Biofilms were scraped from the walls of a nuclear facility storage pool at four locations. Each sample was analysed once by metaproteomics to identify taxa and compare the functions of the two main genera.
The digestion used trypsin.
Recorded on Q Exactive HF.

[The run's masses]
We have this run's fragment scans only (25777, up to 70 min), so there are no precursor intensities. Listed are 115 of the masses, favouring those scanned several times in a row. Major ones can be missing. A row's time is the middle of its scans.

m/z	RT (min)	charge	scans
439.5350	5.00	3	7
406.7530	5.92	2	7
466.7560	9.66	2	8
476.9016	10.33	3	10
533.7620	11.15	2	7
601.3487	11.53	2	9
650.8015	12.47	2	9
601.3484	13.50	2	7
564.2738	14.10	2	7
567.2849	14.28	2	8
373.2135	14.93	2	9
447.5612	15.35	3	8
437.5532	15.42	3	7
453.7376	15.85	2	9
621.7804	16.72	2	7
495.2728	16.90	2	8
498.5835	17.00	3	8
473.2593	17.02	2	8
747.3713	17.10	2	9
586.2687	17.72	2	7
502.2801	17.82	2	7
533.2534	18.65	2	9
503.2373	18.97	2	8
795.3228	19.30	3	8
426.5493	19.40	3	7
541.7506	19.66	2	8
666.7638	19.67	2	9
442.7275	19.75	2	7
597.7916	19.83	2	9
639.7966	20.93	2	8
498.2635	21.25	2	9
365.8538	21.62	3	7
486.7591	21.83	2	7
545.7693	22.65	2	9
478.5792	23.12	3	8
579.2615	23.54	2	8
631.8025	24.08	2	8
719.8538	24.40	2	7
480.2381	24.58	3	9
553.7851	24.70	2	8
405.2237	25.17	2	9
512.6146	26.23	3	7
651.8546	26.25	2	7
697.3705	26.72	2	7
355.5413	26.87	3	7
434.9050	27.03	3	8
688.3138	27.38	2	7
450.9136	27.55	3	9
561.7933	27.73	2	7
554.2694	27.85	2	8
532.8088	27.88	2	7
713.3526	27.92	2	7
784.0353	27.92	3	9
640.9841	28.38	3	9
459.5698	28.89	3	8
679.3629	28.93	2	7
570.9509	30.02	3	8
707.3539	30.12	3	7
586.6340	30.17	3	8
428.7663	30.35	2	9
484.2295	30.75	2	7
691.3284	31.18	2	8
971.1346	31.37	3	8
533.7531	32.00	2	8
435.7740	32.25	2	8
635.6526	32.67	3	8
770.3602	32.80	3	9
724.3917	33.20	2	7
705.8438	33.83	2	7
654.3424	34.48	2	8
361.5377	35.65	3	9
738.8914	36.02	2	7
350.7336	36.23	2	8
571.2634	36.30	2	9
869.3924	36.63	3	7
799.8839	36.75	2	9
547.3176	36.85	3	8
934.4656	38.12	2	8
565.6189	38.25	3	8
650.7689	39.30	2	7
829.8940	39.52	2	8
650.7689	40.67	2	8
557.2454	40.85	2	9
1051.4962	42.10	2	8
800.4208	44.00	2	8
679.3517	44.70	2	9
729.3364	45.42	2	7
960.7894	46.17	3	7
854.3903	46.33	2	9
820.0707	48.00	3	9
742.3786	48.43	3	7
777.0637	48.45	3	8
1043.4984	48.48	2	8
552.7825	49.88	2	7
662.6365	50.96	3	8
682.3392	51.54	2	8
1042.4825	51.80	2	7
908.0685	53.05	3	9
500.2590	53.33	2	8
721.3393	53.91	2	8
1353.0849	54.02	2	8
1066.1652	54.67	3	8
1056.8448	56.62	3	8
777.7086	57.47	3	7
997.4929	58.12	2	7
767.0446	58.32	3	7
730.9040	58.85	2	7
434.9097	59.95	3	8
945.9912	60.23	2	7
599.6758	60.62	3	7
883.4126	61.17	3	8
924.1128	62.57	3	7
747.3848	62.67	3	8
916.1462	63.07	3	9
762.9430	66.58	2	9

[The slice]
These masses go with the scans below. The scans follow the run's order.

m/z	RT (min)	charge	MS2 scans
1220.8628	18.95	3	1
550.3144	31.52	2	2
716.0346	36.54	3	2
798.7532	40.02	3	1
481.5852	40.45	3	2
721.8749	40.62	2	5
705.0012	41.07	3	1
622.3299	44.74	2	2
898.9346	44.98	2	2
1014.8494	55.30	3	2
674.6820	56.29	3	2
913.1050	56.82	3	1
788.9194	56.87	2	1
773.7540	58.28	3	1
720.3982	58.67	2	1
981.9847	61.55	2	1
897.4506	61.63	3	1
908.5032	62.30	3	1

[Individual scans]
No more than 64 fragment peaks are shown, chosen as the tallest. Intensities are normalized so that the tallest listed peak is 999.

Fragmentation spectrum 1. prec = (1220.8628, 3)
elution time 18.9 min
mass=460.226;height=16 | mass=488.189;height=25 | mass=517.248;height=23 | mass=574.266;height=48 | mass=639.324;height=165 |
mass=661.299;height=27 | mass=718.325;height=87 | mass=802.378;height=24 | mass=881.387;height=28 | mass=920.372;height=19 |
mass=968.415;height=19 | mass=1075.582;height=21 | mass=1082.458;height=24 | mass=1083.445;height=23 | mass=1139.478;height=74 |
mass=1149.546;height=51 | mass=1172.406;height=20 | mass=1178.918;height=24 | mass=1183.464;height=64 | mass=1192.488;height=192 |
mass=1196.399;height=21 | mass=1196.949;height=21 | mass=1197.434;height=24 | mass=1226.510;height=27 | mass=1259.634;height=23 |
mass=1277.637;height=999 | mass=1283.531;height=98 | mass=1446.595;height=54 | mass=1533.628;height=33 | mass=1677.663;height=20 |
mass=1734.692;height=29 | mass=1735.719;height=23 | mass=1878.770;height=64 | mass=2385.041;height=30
Fragment ions: no assignments
Sequence: unassigned

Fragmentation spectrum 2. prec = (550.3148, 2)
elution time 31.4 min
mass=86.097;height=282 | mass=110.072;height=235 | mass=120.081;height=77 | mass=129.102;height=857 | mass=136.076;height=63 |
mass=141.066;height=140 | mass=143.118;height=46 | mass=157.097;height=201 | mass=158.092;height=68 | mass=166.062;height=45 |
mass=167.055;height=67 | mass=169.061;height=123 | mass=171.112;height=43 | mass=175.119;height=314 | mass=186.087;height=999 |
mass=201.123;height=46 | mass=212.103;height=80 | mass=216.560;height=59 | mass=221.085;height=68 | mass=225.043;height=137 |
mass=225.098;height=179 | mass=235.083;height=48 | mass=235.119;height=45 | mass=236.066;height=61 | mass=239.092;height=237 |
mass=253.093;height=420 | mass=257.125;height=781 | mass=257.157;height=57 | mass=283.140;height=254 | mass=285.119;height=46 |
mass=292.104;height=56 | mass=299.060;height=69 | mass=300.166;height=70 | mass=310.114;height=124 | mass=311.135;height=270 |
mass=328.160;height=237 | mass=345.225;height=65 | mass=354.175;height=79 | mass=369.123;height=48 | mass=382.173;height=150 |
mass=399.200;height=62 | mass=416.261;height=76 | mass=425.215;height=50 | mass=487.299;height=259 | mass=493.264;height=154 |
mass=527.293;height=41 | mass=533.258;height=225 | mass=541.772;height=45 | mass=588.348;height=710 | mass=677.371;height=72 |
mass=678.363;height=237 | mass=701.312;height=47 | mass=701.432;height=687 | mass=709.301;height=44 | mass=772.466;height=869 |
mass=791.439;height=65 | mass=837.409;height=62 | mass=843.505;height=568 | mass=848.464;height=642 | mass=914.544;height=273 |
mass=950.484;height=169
Fragment ions:
| m/z | ion |
|---|---|
| 86.097 | imm L/I |
| 143.118 | internal GI-CO |
| 158.092 | a2 |
| 169.061 | b2-NH3 |
| 171.112 | internal GI |
| 175.119 | y1 |
| 186.087 | b2 |
| 257.125 | b3 |
| 300.166 | a4 |
| 311.135 | b4-NH3 |
| 328.160 | b4 |
| 345.225 | y3 |
| 382.173 | b5-NH3 |
| 399.200 | b5 |
| 416.261 | y4 |
| 487.299 | y5 |
| 588.348 | y6 |
| 701.432 | y7 |
| 772.466 | y8 |
| 843.505 | y9 |
| 914.544 | y10 |
Sequence: ANAAALTAAGIR, secure, 99%

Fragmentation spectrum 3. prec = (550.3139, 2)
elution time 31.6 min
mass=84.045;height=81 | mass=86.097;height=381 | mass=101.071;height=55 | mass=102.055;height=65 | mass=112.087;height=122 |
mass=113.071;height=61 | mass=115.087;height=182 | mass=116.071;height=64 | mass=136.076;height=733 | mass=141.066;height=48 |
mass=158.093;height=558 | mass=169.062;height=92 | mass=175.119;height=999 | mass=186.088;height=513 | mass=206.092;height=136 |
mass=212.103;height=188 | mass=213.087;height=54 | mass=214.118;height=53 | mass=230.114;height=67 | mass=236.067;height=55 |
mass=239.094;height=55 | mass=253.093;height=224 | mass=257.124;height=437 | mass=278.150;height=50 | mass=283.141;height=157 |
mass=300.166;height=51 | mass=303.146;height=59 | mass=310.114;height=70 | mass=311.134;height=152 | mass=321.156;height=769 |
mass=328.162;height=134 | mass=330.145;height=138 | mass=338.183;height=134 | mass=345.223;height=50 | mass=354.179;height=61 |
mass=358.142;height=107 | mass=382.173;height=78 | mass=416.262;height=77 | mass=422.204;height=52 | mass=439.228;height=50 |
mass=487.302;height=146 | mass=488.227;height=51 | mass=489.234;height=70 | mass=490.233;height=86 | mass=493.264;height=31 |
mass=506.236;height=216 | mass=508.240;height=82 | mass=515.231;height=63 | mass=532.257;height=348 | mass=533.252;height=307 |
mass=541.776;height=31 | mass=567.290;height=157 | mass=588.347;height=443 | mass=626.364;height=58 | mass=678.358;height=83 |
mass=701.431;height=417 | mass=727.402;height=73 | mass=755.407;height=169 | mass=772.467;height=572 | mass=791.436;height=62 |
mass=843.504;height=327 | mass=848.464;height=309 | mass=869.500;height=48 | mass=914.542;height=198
The same precursor as scan 2 and at about the same time. Shared peaks include scan 2's y3, y4, y5, y6, y7, y8, y9 and y10.
Fragment ions:
| m/z | ion |
|---|---|
| 86.097 | imm L/I |
| 112.087 | imm R-NH3 |
| 158.093 | a2 |
| 169.062 | b2-NH3 |
| 175.119 | y1 |
| 186.088 | b2 |
| 214.118 | internal AAA |
| 257.124 | b3 |
| 300.166 | a4 |
| 311.134 | b4-NH3 |
| 328.162 | b4 |
| 345.223 | y3 |
| 382.173 | b5-NH3 |
| 416.262 | y4 |
| 487.302 | y5 |
| 588.347 | y6 |
| 701.431 | y7 |
| 755.407 | b9 |
| 772.467 | y8 |
| 843.504 | y9 |
| 914.542 | y10 |
Sequence: ANAAALTAAGIR, secure, 99%

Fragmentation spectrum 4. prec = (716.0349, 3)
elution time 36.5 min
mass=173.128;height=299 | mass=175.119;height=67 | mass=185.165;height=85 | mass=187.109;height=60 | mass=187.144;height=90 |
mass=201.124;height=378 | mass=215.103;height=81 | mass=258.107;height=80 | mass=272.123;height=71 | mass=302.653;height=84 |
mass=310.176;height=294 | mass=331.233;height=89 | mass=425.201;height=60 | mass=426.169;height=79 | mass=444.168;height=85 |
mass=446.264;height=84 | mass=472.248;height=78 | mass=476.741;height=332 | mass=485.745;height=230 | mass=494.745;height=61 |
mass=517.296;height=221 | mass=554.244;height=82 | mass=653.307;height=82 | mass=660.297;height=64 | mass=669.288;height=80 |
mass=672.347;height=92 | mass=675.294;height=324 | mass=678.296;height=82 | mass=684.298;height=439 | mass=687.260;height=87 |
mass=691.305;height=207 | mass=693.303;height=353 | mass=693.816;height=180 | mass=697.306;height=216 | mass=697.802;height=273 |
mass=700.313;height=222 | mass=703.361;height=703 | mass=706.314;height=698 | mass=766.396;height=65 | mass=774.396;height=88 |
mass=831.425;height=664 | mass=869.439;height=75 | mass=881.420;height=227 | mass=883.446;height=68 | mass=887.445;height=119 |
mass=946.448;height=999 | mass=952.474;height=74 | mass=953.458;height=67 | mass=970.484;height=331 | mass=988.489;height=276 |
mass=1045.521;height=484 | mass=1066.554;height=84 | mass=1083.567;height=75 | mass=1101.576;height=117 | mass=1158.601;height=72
Fragment ions:
| m/z | ion |
|---|---|
| 173.128 | a2 |
| 187.109 | internal VD-CO |
| 201.124 | b2 |
| 215.103 | internal VD |
| 258.107 | internal AGE |
| 272.123 | internal VDG |
| 331.233 | y3 |
| 446.264 | y4 |
| 485.745 | b9-H2O++ |
| 494.745 | b9++ |
| 517.296 | y5 |
| 672.347 | b6 |
| 703.361 | y7 |
| 774.396 | y8 |
| 831.425 | y9 |
| 869.439 | b8-H2O |
| 887.445 | b8 |
| 946.448 | y10 |
| 970.484 | b9-H2O |
| 988.489 | b9 |
| 1045.521 | y11 |
| 1083.567 | b10-H2O |
| 1101.576 | b10 |
| 1158.601 | y12 |
Sequence: VTIDKDNTTIVDGAGEADAIK, secure, 99%

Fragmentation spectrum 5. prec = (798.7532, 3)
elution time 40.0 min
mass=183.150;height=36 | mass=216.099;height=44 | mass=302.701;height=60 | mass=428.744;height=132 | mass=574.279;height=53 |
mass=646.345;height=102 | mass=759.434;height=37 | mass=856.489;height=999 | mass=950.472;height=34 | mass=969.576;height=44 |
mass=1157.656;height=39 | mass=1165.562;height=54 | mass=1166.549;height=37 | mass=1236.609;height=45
Fragment ions:
| m/z | ion |
|---|---|
| 216.099 | b2 |
| 428.744 | y7++ |
| 574.279 | b11-H2O++ |
| 646.345 | y5 |
| 759.434 | y6 |
| 856.489 | y7 |
| 969.576 | y8 |
| 1157.656 | y10 |
| 1165.562 | b11 |
| 1236.609 | b12 |
Sequence: SQTAQIHEQAAASTIPLETLQR with an M+1 precursor, probable, 90%

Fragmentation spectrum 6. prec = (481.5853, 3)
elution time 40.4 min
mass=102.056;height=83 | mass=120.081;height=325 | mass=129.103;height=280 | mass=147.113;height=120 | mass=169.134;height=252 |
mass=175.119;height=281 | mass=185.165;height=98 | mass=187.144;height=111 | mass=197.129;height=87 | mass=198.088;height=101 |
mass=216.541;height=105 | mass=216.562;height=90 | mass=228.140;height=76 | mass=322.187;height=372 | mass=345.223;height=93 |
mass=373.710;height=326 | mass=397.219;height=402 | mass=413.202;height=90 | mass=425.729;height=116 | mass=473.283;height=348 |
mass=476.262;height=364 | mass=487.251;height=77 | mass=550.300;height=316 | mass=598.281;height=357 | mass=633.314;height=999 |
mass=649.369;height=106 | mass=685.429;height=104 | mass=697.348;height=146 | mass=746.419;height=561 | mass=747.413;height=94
Fragment ions:
| m/z | ion |
|---|---|
| 175.119 | y1 |
| 345.223 | y3 |
| 413.202 | b4 |
| 473.283 | y4 |
| 598.281 | b6 |
| 633.314 | y5 |
| 697.348 | b7 |
Sequence: SPIDGQVIC(cam)QVAR, secure, 99%

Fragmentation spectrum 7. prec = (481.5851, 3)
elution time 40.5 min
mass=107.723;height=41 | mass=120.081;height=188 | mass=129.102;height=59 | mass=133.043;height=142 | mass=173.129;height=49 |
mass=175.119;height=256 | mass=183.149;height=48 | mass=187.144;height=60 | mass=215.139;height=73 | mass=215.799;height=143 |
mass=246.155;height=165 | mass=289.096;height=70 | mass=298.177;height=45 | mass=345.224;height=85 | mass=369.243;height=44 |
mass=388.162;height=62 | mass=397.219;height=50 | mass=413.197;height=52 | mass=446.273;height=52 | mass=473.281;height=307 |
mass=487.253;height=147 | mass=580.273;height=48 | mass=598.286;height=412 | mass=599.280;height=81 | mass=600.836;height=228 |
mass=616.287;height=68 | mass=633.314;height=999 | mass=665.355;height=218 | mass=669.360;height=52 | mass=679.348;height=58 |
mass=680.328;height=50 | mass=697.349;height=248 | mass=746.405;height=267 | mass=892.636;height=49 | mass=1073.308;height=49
Same precursor as scan 6 and at about the same time. The peaks in common include scan 6's b4, b6, b7, y1, y3, y4 and y5.
Fragment ions:
| m/z | ion |
|---|---|
| 133.043 | imm C(cam) |
| 175.119 | y1 |
| 246.155 | y2 |
| 289.096 | internal C(cam)Q |
| 298.177 | b3 |
| 345.224 | y3 |
| 388.162 | internal C(cam)QV |
| 413.197 | b4 |
| 473.281 | y4 |
| 580.273 | b6-H2O |
| 598.286 | b6 |
| 616.287 | y5-NH3 |
| 633.314 | y5 |
| 669.360 | y12-H2O++ |
| 679.348 | b7-H2O |
| 680.328 | b7-NH3 |
| 697.349 | b7 |
| 746.405 | y6 |
Sequence: SPIDGQVIC(cam)QVAR, secure, 99%

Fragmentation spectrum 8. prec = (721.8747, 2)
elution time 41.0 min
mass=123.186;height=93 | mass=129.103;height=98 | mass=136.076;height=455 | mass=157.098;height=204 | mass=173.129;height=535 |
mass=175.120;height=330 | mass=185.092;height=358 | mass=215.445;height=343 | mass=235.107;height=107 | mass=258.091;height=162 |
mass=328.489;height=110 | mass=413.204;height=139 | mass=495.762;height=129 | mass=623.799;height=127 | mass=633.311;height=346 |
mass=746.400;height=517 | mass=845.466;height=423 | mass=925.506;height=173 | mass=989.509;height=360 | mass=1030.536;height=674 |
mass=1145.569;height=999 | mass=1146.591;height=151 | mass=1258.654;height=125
The same neutral mass as scan 6, in a different charge state. The peaks in common include that scan's b4, y1 and y5.
Fragment ions:
| m/z | ion |
|---|---|
| 157.098 | a2 |
| 175.120 | y1 |
| 185.092 | b2 |
| 413.204 | b4 |
| 633.311 | y5 |
| 746.400 | y6 |
| 845.466 | y7 |
| 1030.536 | y9 |
| 1145.569 | y10 |
| 1258.654 | y11 |
Sequence: SPIDGQVIC(cam)QVAR, secure, 99%

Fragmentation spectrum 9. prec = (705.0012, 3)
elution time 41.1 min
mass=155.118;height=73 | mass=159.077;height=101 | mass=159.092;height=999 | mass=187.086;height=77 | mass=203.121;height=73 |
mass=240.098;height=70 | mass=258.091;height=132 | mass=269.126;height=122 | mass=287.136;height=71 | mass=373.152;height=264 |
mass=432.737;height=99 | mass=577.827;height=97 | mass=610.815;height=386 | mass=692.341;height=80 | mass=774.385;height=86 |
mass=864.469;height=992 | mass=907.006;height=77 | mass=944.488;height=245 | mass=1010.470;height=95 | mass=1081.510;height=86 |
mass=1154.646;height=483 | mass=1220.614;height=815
Fragment ions:
| m/z | ion |
|---|---|
| 159.077 | a2 |
| 159.092 | imm W |
| 258.091 | internal PC(cam) |
| 269.126 | internal GTQ-H2O |
| 287.136 | internal GTQ |
| 373.152 | b3 |
| 432.737 | y8++ |
| 610.815 | y11++ |
| 692.341 | y12++ |
| 864.469 | y8 |
| 1220.614 | y11 |
Sequence: GEWAGTQYPC(cam)VPGHEIVGR, uncertain, 60%; or another sequence or form, uncertain, 40%

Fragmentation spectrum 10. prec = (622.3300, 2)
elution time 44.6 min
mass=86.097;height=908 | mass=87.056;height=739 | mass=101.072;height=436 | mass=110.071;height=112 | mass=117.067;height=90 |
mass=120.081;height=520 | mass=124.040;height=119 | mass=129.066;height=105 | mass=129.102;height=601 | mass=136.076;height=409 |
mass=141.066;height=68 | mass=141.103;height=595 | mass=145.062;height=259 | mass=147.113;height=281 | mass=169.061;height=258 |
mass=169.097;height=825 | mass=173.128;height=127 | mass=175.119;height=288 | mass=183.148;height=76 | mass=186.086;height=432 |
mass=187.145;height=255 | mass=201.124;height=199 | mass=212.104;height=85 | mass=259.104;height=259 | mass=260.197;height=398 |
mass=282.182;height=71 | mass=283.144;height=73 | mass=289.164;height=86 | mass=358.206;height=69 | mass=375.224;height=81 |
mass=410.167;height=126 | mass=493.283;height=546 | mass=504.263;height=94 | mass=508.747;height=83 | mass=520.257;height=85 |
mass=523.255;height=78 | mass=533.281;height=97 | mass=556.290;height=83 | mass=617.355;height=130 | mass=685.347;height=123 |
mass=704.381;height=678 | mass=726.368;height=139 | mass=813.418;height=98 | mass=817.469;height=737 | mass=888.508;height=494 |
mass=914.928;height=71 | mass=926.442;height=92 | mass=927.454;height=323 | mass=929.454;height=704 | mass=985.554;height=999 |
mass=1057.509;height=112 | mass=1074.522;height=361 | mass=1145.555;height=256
Fragment ions:
| m/z | ion |
|---|---|
| 86.097 | imm L/I |
| 87.056 | imm N |
| 117.067 | a2 |
| 129.102 | y1-H2O |
| 141.103 | internal PA-CO |
| 145.062 | b2 |
| 147.113 | y1 |
| 169.097 | internal PA |
| 173.128 | internal LS-CO |
| 201.124 | internal LS |
| 212.104 | internal NP |
| 259.104 | b3 |
| 260.197 | y2 |
| 282.182 | internal PAL |
| 375.224 | y3 |
| 410.167 | b5-NH3 |
| 493.283 | y9++ |
| 504.263 | y4 |
| 523.255 | b6-NH3 |
| 617.355 | y5 |
| 704.381 | y6 |
| 817.469 | y7 |
| 888.508 | y8 |
| 985.554 | y9 |
Sequence: SGNPALSLEDLK, secure, 99%

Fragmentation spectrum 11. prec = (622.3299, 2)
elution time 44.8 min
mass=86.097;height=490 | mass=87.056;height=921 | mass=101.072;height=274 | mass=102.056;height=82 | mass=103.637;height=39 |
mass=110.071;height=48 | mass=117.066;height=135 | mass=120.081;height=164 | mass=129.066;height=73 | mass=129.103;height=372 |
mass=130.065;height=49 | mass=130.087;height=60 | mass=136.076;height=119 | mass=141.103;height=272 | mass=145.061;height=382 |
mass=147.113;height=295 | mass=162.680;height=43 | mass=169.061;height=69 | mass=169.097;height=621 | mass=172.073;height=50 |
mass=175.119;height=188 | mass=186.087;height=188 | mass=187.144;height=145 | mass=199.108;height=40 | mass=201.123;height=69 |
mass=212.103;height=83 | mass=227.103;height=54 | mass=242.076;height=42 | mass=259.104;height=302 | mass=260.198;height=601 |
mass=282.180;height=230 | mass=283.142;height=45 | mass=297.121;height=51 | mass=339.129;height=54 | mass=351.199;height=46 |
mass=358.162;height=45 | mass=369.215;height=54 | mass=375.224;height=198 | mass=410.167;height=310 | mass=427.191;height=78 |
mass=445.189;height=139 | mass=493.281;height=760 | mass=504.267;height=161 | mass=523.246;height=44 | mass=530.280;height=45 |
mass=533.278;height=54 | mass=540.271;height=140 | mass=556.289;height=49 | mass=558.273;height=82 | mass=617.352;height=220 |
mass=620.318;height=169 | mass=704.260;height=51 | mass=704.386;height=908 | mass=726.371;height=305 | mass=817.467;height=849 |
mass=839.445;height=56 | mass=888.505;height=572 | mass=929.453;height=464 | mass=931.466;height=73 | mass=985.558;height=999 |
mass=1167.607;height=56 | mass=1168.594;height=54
The same precursor as scan 10 and at about the same time. The peaks in common include that scan's y3, y4, y5, y6, y7, y8, y9 and y9++.
Fragment ions:
| m/z | ion |
|---|---|
| 86.097 | imm L/I |
| 87.056 | imm N |
| 102.056 | imm E |
| 117.066 | a2 |
| 129.103 | y1-H2O |
| 130.087 | y1-NH3 |
| 141.103 | internal PA-CO |
| 145.061 | b2 |
| 147.113 | y1 |
| 169.097 | internal PA |
| 172.073 | internal GN |
| 201.123 | internal LS |
| 212.103 | internal NP |
| 242.076 | b3-NH3 |
| 259.104 | b3 |
| 260.198 | y2 |
| 282.180 | internal PAL |
| 283.142 | internal NPA |
| 339.129 | b4-NH3 |
| 358.162 | internal LED |
| 369.215 | internal PALS |
| 375.224 | y3 |
| 410.167 | b5-NH3 |
| 427.191 | b5 |
| 493.281 | y9++ |
| 504.267 | y4 |
| 617.352 | y5 |
| 704.386 | y6 |
| 817.467 | y7 |
| 888.505 | y8 |
| 985.558 | y9 |
Sequence: SGNPALSLEDLK, secure, 99%

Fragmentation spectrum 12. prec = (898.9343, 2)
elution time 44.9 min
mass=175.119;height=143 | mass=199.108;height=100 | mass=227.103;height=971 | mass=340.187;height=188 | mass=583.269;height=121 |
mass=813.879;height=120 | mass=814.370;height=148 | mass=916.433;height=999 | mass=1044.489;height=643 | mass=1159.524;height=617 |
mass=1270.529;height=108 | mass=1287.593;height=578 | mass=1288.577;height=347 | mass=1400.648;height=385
Fragment ions:
| m/z | ion |
|---|---|
| 175.119 | y1 |
| 199.108 | internal PE-CO |
| 227.103 | internal PE |
| 340.187 | internal PEI |
| 583.269 | internal PEIQD |
| 813.879 | y14++ |
| 916.433 | y7 |
| 1044.489 | y9 |
| 1159.524 | y10 |
| 1270.529 | y11-NH3 |
| 1287.593 | y11 |
| 1400.648 | y12 |
Sequence: VAPEIQDGAPNGYYFR, probable, 90%

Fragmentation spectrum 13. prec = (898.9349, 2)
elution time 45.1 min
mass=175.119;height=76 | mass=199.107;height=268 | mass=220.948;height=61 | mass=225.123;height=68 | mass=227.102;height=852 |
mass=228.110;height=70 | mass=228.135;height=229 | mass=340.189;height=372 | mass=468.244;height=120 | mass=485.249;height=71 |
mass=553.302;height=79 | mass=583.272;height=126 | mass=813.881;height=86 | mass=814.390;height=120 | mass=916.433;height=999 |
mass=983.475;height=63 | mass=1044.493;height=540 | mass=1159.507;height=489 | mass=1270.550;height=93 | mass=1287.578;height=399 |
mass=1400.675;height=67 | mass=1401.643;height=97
The same precursor as scan 12 and at about the same time. The peaks in common include scan 12's y1, y7, y9, y10, y11, y12 and y14++.
Fragment ions:
| m/z | ion |
|---|---|
| 175.119 | y1 |
| 199.107 | internal PE-CO |
| 227.102 | internal PE |
| 340.189 | internal PEI |
| 468.244 | internal PEIQ |
| 485.249 | y3 |
| 583.272 | internal PEIQD |
| 813.881 | y14++ |
| 916.433 | y7 |
| 1044.493 | y9 |
| 1159.507 | y10 |
| 1270.550 | y11-NH3 |
| 1287.578 | y11 |
| 1400.675 | y12 |
Sequence: VAPEIQDGAPNGYYFR, secure, 99%

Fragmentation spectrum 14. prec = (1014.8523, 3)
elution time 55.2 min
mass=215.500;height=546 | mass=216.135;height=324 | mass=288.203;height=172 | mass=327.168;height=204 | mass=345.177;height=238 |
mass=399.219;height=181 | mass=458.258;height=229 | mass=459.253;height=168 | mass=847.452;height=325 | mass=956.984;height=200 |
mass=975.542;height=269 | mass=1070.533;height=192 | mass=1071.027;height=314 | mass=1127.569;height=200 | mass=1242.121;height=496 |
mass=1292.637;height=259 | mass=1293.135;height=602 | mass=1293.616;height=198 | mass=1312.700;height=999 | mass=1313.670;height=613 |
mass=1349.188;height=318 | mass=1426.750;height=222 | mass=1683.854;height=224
Fragment ions: no assignments
Sequence: unknown

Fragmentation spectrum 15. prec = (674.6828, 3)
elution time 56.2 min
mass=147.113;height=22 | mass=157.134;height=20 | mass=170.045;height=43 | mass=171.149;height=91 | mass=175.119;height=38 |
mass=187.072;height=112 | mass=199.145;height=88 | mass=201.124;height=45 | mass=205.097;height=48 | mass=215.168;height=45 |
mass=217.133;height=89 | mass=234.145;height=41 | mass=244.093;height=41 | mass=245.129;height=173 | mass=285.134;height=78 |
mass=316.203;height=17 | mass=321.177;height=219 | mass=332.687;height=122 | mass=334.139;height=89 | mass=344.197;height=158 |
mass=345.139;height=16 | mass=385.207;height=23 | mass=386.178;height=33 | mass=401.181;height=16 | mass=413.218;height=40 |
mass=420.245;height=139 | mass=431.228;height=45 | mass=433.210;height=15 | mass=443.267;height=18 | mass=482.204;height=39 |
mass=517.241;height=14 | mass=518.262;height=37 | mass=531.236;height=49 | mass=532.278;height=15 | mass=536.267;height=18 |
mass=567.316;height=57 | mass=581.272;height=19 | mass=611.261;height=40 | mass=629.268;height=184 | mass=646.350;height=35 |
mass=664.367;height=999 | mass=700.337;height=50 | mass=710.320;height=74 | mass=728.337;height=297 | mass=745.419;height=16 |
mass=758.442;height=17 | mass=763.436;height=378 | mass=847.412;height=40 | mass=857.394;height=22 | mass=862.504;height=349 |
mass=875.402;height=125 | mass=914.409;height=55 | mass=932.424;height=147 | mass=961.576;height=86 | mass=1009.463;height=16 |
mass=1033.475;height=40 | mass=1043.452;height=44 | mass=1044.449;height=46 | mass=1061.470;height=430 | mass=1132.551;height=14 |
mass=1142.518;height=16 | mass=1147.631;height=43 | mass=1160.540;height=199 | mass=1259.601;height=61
Fragment ions:
| m/z | ion |
|---|---|
| 147.113 | y1 |
| 171.149 | internal VV-CO |
| 187.072 | internal GE |
| 199.145 | internal VV |
| 205.097 | internal FG |
| 217.133 | internal PF-CO |
| 234.145 | y2 |
| 244.093 | internal NE |
| 245.129 | internal PF |
| 285.134 | b2 |
| 321.177 | y3 |
| 332.687 | y6++ |
| 334.139 | internal FGE |
| 344.197 | internal VPF |
| 345.139 | internal TNE |
| 385.207 | internal GEVV |
| 386.178 | b3 |
| 420.245 | y4 |
| 431.228 | internal PFVS |
| 433.210 | internal EVFG |
| 443.267 | internal VVPF |
| 518.262 | internal PFVSS |
| 531.236 | b9++ |
| 567.316 | y5 |
| 611.261 | b5-H2O |
| 629.268 | b5 |
| 646.350 | y6-H2O |
| 664.367 | y6 |
| 700.337 | a6 |
| 710.320 | b6-H2O |
| 728.337 | b6 |
| 745.419 | y7-H2O |
| 763.436 | y7 |
| 847.412 | a7 |
| 857.394 | b7-H2O |
| 862.504 | y8 |
| 875.402 | b7 |
| 914.409 | b8-H2O |
| 932.424 | b8 |
| 961.576 | y9 |
| 1033.475 | a9 |
| 1043.452 | b9-H2O |
| 1044.449 | b9-NH3 |
| 1061.470 | b9 |
| 1142.518 | b10-H2O |
| 1147.631 | y11 |
| 1160.540 | b10 |
| 1259.601 | b11 |
Sequence: FHTNEVFGEVVVPFVSSK, secure, 99%

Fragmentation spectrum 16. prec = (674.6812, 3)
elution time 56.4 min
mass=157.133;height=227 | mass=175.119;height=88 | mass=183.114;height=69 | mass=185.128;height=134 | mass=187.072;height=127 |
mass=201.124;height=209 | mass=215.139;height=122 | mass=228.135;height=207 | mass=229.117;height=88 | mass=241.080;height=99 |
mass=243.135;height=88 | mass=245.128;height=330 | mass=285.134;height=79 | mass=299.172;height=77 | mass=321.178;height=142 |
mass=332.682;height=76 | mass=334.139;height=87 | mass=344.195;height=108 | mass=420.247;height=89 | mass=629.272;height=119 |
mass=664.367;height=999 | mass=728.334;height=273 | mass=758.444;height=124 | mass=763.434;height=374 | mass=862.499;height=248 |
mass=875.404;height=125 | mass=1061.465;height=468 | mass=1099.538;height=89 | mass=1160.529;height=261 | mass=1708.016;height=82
Same precursor as scan 15 and at about the same time. The peaks in common include scan 15's b9, b10, y3, y4, y6, y6++, y7 and y8.
Fragment ions:
| m/z | ion |
|---|---|
| 187.072 | internal GE |
| 201.124 | internal EV-CO |
| 229.117 | internal EV |
| 245.128 | internal PF |
| 285.134 | b2 |
| 321.178 | y3 |
| 332.682 | y6++ |
| 334.139 | internal FGE |
| 344.195 | internal VPF |
| 420.247 | y4 |
| 629.272 | b5 |
| 664.367 | y6 |
| 728.334 | b6 |
| 763.434 | y7 |
| 862.499 | y8 |
| 875.404 | b7 |
| 1061.465 | b9 |
| 1160.529 | b10 |
Sequence: FHTNEVFGEVVVPFVSSK, secure, 99%

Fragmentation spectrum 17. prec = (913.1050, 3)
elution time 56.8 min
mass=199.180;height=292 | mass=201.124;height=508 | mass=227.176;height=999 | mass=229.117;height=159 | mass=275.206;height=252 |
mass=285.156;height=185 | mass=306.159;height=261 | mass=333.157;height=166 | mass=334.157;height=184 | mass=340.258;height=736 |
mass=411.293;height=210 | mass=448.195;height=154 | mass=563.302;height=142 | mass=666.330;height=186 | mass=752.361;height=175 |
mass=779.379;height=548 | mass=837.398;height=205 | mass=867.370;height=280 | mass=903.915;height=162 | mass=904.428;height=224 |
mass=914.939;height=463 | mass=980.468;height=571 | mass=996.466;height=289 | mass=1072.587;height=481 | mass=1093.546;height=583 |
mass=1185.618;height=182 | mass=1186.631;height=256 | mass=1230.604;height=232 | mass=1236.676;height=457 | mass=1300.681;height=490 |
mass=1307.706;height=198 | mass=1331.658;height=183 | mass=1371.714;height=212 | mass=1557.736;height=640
Fragment ions:
| m/z | ion |
|---|---|
| 199.180 | internal LI-CO |
| 201.124 | internal ID-CO |
| 227.176 | internal LI |
| 229.117 | internal ID |
| 285.156 | internal NAV |
| 306.159 | a2 |
| 333.157 | internal FNA |
| 334.157 | b2 |
| 448.195 | b3 |
| 666.330 | y11++ |
| 752.361 | y6 |
| 779.379 | y13++ |
| 867.370 | y7 |
| 914.939 | y16++ |
| 980.468 | y8 |
| 996.466 | y17++ |
| 1093.546 | y9 |
| 1230.604 | y10 |
| 1331.658 | y11 |
| 1557.736 | y13 |
Sequence: WFNAVQYGVDPETHLIDYDEVAR, secure, 99%

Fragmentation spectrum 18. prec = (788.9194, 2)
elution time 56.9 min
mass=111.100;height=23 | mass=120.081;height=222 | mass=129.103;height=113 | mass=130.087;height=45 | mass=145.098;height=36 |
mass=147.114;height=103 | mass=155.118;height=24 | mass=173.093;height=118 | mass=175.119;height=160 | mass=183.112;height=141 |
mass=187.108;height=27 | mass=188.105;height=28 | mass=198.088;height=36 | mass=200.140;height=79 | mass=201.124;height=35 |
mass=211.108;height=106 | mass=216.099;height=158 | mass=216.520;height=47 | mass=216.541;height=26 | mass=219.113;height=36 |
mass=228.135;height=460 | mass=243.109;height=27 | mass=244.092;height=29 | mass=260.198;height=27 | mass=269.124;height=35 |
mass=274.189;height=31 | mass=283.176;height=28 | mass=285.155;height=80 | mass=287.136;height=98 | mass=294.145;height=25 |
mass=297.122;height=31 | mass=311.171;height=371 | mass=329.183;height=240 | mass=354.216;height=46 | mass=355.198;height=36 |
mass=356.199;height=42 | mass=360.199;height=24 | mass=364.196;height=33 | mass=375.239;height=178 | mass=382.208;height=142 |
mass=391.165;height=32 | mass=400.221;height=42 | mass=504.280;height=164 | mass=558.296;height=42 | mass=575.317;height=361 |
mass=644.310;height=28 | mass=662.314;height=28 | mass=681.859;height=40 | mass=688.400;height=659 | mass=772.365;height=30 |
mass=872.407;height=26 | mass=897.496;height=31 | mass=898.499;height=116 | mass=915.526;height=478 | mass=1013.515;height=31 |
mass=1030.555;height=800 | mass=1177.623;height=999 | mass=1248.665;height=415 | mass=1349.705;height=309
Fragment ions:
| m/z | ion |
|---|---|
| 120.081 | imm F |
| 145.098 | internal TA-CO |
| 173.093 | internal TA |
| 175.119 | y1 |
| 183.112 | internal TV-H2O |
| 188.105 | internal NT-CO |
| 198.088 | internal NT-H2O |
| 200.140 | a2 |
| 201.124 | internal TV |
| 211.108 | b2-NH3 |
| 216.099 | internal NT |
| 219.113 | internal AF |
| 228.135 | b2 |
| 244.092 | internal DQ |
| 269.124 | internal NTA-H2O |
| 274.189 | y2 |
| 287.136 | internal NTA |
| 311.171 | b3-H2O |
| 329.183 | b3 |
| 375.239 | y3 |
| 382.208 | b4-H2O |
| 391.165 | internal FDQ |
| 400.221 | b4 |
| 504.280 | y4 |
| 558.296 | y5-NH3 |
| 575.317 | y5 |
| 644.310 | b6-H2O |
| 662.314 | b6 |
| 688.400 | y6 |
| 772.365 | b7-H2O |
| 872.407 | b8-NH3 |
| 898.499 | y8-NH3 |
| 915.526 | y8 |
| 1030.555 | y9 |
| 1177.623 | y10 |
| 1248.665 | y11 |
| 1349.705 | y12 |
Sequence: LNTAFDQVLAETVR, secure, 99%

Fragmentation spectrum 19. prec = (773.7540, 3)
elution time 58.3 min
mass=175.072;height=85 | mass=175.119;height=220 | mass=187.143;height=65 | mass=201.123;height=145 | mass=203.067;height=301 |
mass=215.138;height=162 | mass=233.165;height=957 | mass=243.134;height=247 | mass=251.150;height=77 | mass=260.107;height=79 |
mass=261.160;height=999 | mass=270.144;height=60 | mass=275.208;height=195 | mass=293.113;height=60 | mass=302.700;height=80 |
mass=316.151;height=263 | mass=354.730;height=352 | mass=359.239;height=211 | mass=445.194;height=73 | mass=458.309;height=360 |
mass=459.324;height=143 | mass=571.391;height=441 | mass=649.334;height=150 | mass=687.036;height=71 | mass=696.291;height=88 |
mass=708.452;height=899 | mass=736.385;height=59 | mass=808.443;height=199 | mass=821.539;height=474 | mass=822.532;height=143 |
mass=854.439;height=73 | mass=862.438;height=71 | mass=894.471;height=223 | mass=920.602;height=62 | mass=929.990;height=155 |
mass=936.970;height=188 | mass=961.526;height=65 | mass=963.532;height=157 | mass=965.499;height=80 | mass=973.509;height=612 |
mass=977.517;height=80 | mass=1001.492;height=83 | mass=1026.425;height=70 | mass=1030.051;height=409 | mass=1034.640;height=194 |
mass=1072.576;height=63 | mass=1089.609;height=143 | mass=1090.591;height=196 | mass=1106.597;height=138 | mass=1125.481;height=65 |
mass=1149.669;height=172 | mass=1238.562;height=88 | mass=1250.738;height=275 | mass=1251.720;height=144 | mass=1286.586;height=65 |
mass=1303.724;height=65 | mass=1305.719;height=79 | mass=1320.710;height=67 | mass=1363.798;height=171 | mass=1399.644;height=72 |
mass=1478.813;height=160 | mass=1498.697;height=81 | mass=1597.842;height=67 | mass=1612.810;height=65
Fragment ions:
| m/z | ion |
|---|---|
| 175.119 | y1 |
| 187.143 | internal LT-CO |
| 201.123 | internal IS |
| 215.138 | internal LT |
| 233.165 | a2 |
| 251.150 | internal IH |
| 261.160 | b2 |
| 354.730 | y6++ |
| 359.239 | y3 |
| 445.194 | internal DLTD |
| 458.309 | y4 |
| 571.391 | y5 |
| 687.036 | y19+++ |
| 708.452 | y6 |
| 808.443 | y14++ |
| 821.539 | y7 |
| 894.471 | y16++ |
| 920.602 | y8 |
| 929.990 | y17++ |
| 973.509 | y18++ |
| 1030.051 | y19++ |
| 1034.640 | y9 |
| 1149.669 | y10 |
| 1250.738 | y11 |
| 1363.798 | y12 |
| 1399.644 | b13 |
| 1478.813 | y13 |
| 1498.697 | b14 |
Sequence: IFISAGDHDLTDNVIHLVLAR, secure, 99%

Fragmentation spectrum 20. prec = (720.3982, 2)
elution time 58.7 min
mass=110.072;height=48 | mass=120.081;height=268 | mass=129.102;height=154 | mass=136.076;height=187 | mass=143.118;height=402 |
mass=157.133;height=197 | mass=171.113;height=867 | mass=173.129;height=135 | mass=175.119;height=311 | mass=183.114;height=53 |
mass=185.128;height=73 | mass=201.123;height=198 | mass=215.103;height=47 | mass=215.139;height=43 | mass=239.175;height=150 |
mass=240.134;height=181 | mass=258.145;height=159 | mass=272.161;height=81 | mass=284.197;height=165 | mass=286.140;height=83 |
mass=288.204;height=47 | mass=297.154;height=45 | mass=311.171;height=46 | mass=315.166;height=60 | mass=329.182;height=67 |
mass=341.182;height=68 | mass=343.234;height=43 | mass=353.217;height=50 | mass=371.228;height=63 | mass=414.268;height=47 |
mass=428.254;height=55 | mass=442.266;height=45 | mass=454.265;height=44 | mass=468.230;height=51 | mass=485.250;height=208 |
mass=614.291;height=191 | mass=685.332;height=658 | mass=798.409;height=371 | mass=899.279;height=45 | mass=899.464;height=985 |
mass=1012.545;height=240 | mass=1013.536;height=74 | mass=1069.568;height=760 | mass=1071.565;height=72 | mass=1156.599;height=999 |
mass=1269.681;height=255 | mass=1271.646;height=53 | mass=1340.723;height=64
Fragment ions:
| m/z | ion |
|---|---|
| 120.081 | imm F |
| 136.076 | imm Y |
| 143.118 | a2 |
| 157.133 | internal AL-CO |
| 171.113 | b2 |
| 173.129 | internal LS-CO |
| 175.119 | y1 |
| 183.114 | internal LS-H2O |
| 185.128 | internal AL |
| 201.123 | internal LS |
| 215.139 | internal LT |
| 240.134 | internal LSG-H2O |
| 258.145 | internal LSG |
| 272.161 | internal ALS |
| 284.197 | b3 |
| 329.182 | internal ALSG |
| 343.234 | a4 |
| 353.217 | b4-H2O |
| 371.228 | b4 |
| 428.254 | b5 |
| 468.230 | y3-NH3 |
| 485.250 | y3 |
| 614.291 | y4 |
| 685.332 | y5 |
| 798.409 | y6 |
| 899.464 | y7 |
| 1012.545 | y8 |
| 1069.568 | y9 |
| 1156.599 | y10 |
| 1269.681 | y11 |
| 1340.723 | y12 |
Sequence: VALSGLTIAEYFR, secure, 99%

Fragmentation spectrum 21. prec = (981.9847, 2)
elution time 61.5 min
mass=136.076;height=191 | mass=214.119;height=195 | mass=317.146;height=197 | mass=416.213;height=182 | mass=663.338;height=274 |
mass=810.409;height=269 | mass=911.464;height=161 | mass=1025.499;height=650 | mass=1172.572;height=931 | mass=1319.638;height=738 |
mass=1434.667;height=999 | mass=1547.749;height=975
Fragment ions:
| m/z | ion |
|---|---|
| 214.119 | internal GGV |
| 317.146 | b4 |
| 416.213 | b5 |
| 663.338 | y7 |
| 810.409 | y8 |
| 911.464 | y9 |
| 1025.499 | y10 |
| 1172.572 | y11 |
| 1319.638 | y12 |
| 1434.667 | y13 |
| 1547.749 | y14 |
Sequence: TTGGVLDFFNTFSGGSLSR, secure, 99%

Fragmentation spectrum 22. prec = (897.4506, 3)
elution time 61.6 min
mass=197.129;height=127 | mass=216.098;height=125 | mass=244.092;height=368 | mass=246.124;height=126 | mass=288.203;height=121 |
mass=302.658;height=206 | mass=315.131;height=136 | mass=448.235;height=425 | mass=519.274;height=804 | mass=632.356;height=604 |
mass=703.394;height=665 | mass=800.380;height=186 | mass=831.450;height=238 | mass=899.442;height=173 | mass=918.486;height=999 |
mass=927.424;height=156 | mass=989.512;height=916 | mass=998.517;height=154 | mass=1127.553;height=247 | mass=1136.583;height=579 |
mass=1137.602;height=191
Fragment ions:
| m/z | ion |
|---|---|
| 216.098 | internal SQ |
| 244.092 | internal NE |
| 288.203 | y2 |
| 315.131 | internal NEA |
| 448.235 | y3 |
| 519.274 | y4 |
| 632.356 | y5 |
| 703.394 | y6 |
| 800.380 | b9 |
| 831.450 | y7 |
| 899.442 | b10 |
| 918.486 | y8 |
| 989.512 | y9 |
| 998.517 | b11 |
| 1127.553 | b12 |
| 1136.583 | y10 |
Sequence: AGISAGDLDVVEINEAFASQAIAC(cam)IR, secure, 99%

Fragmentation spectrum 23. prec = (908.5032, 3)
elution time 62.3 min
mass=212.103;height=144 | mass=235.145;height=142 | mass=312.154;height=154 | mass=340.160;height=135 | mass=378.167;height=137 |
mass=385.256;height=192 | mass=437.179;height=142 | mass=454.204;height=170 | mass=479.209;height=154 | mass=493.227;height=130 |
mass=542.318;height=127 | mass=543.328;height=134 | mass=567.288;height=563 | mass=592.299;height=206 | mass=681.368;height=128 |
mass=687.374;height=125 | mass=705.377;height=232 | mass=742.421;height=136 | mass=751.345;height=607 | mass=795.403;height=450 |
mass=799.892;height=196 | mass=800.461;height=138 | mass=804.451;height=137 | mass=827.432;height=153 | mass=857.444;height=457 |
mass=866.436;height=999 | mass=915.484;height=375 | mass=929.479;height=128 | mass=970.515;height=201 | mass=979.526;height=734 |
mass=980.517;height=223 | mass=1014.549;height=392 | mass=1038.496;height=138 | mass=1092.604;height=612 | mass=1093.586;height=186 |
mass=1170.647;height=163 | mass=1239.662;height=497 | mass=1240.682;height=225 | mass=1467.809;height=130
Fragment ions:
| m/z | ion |
|---|---|
| 212.103 | internal PN |
| 235.145 | a2 |
| 340.160 | internal PNQ |
| 378.167 | b3 |
| 454.204 | internal PNQN |
| 479.209 | b4 |
| 567.288 | internal PNQNL |
| 592.299 | b5 |
| 681.368 | y6 |
| 687.374 | b6-H2O |
| 705.377 | b6 |
| 795.403 | y7 |
| 804.451 | b7 |
| 866.436 | y8 |
| 979.526 | y9 |
| 1092.604 | y10 |
| 1239.662 | y11 |
Sequence: YVDTLIVIPNQNLFLIANANTTFK with an M+1 precursor, probable, 85%; or another sequence or form, outside chance, 15%

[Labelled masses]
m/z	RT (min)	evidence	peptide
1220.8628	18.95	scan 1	not assigned
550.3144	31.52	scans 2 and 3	ANAAALTAAGIR
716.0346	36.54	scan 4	VTIDKDNTTIVDGAGEADAIK
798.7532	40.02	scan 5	SQTAQIHEQAAASTIPLETLQR with an M+1 precursor
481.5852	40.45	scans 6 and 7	SPIDGQVIC(cam)QVAR
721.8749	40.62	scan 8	SPIDGQVIC(cam)QVAR
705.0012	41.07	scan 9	GEWAGTQYPC(cam)VPGHEIVGR (uncertain)
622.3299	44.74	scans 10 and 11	SGNPALSLEDLK
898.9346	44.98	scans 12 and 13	VAPEIQDGAPNGYYFR
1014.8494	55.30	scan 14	not assigned
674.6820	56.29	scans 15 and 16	FHTNEVFGEVVVPFVSSK
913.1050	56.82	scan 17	WFNAVQYGVDPETHLIDYDEVAR
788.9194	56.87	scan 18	LNTAFDQVLAETVR
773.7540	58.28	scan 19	IFISAGDHDLTDNVIHLVLAR
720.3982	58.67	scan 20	VALSGLTIAEYFR
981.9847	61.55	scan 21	TTGGVLDFFNTFSGGSLSR
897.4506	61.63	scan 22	AGISAGDLDVVEINEAFASQAIAC(cam)IR
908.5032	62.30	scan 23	YVDTLIVIPNQNLFLIANANTTFK with an M+1 precursor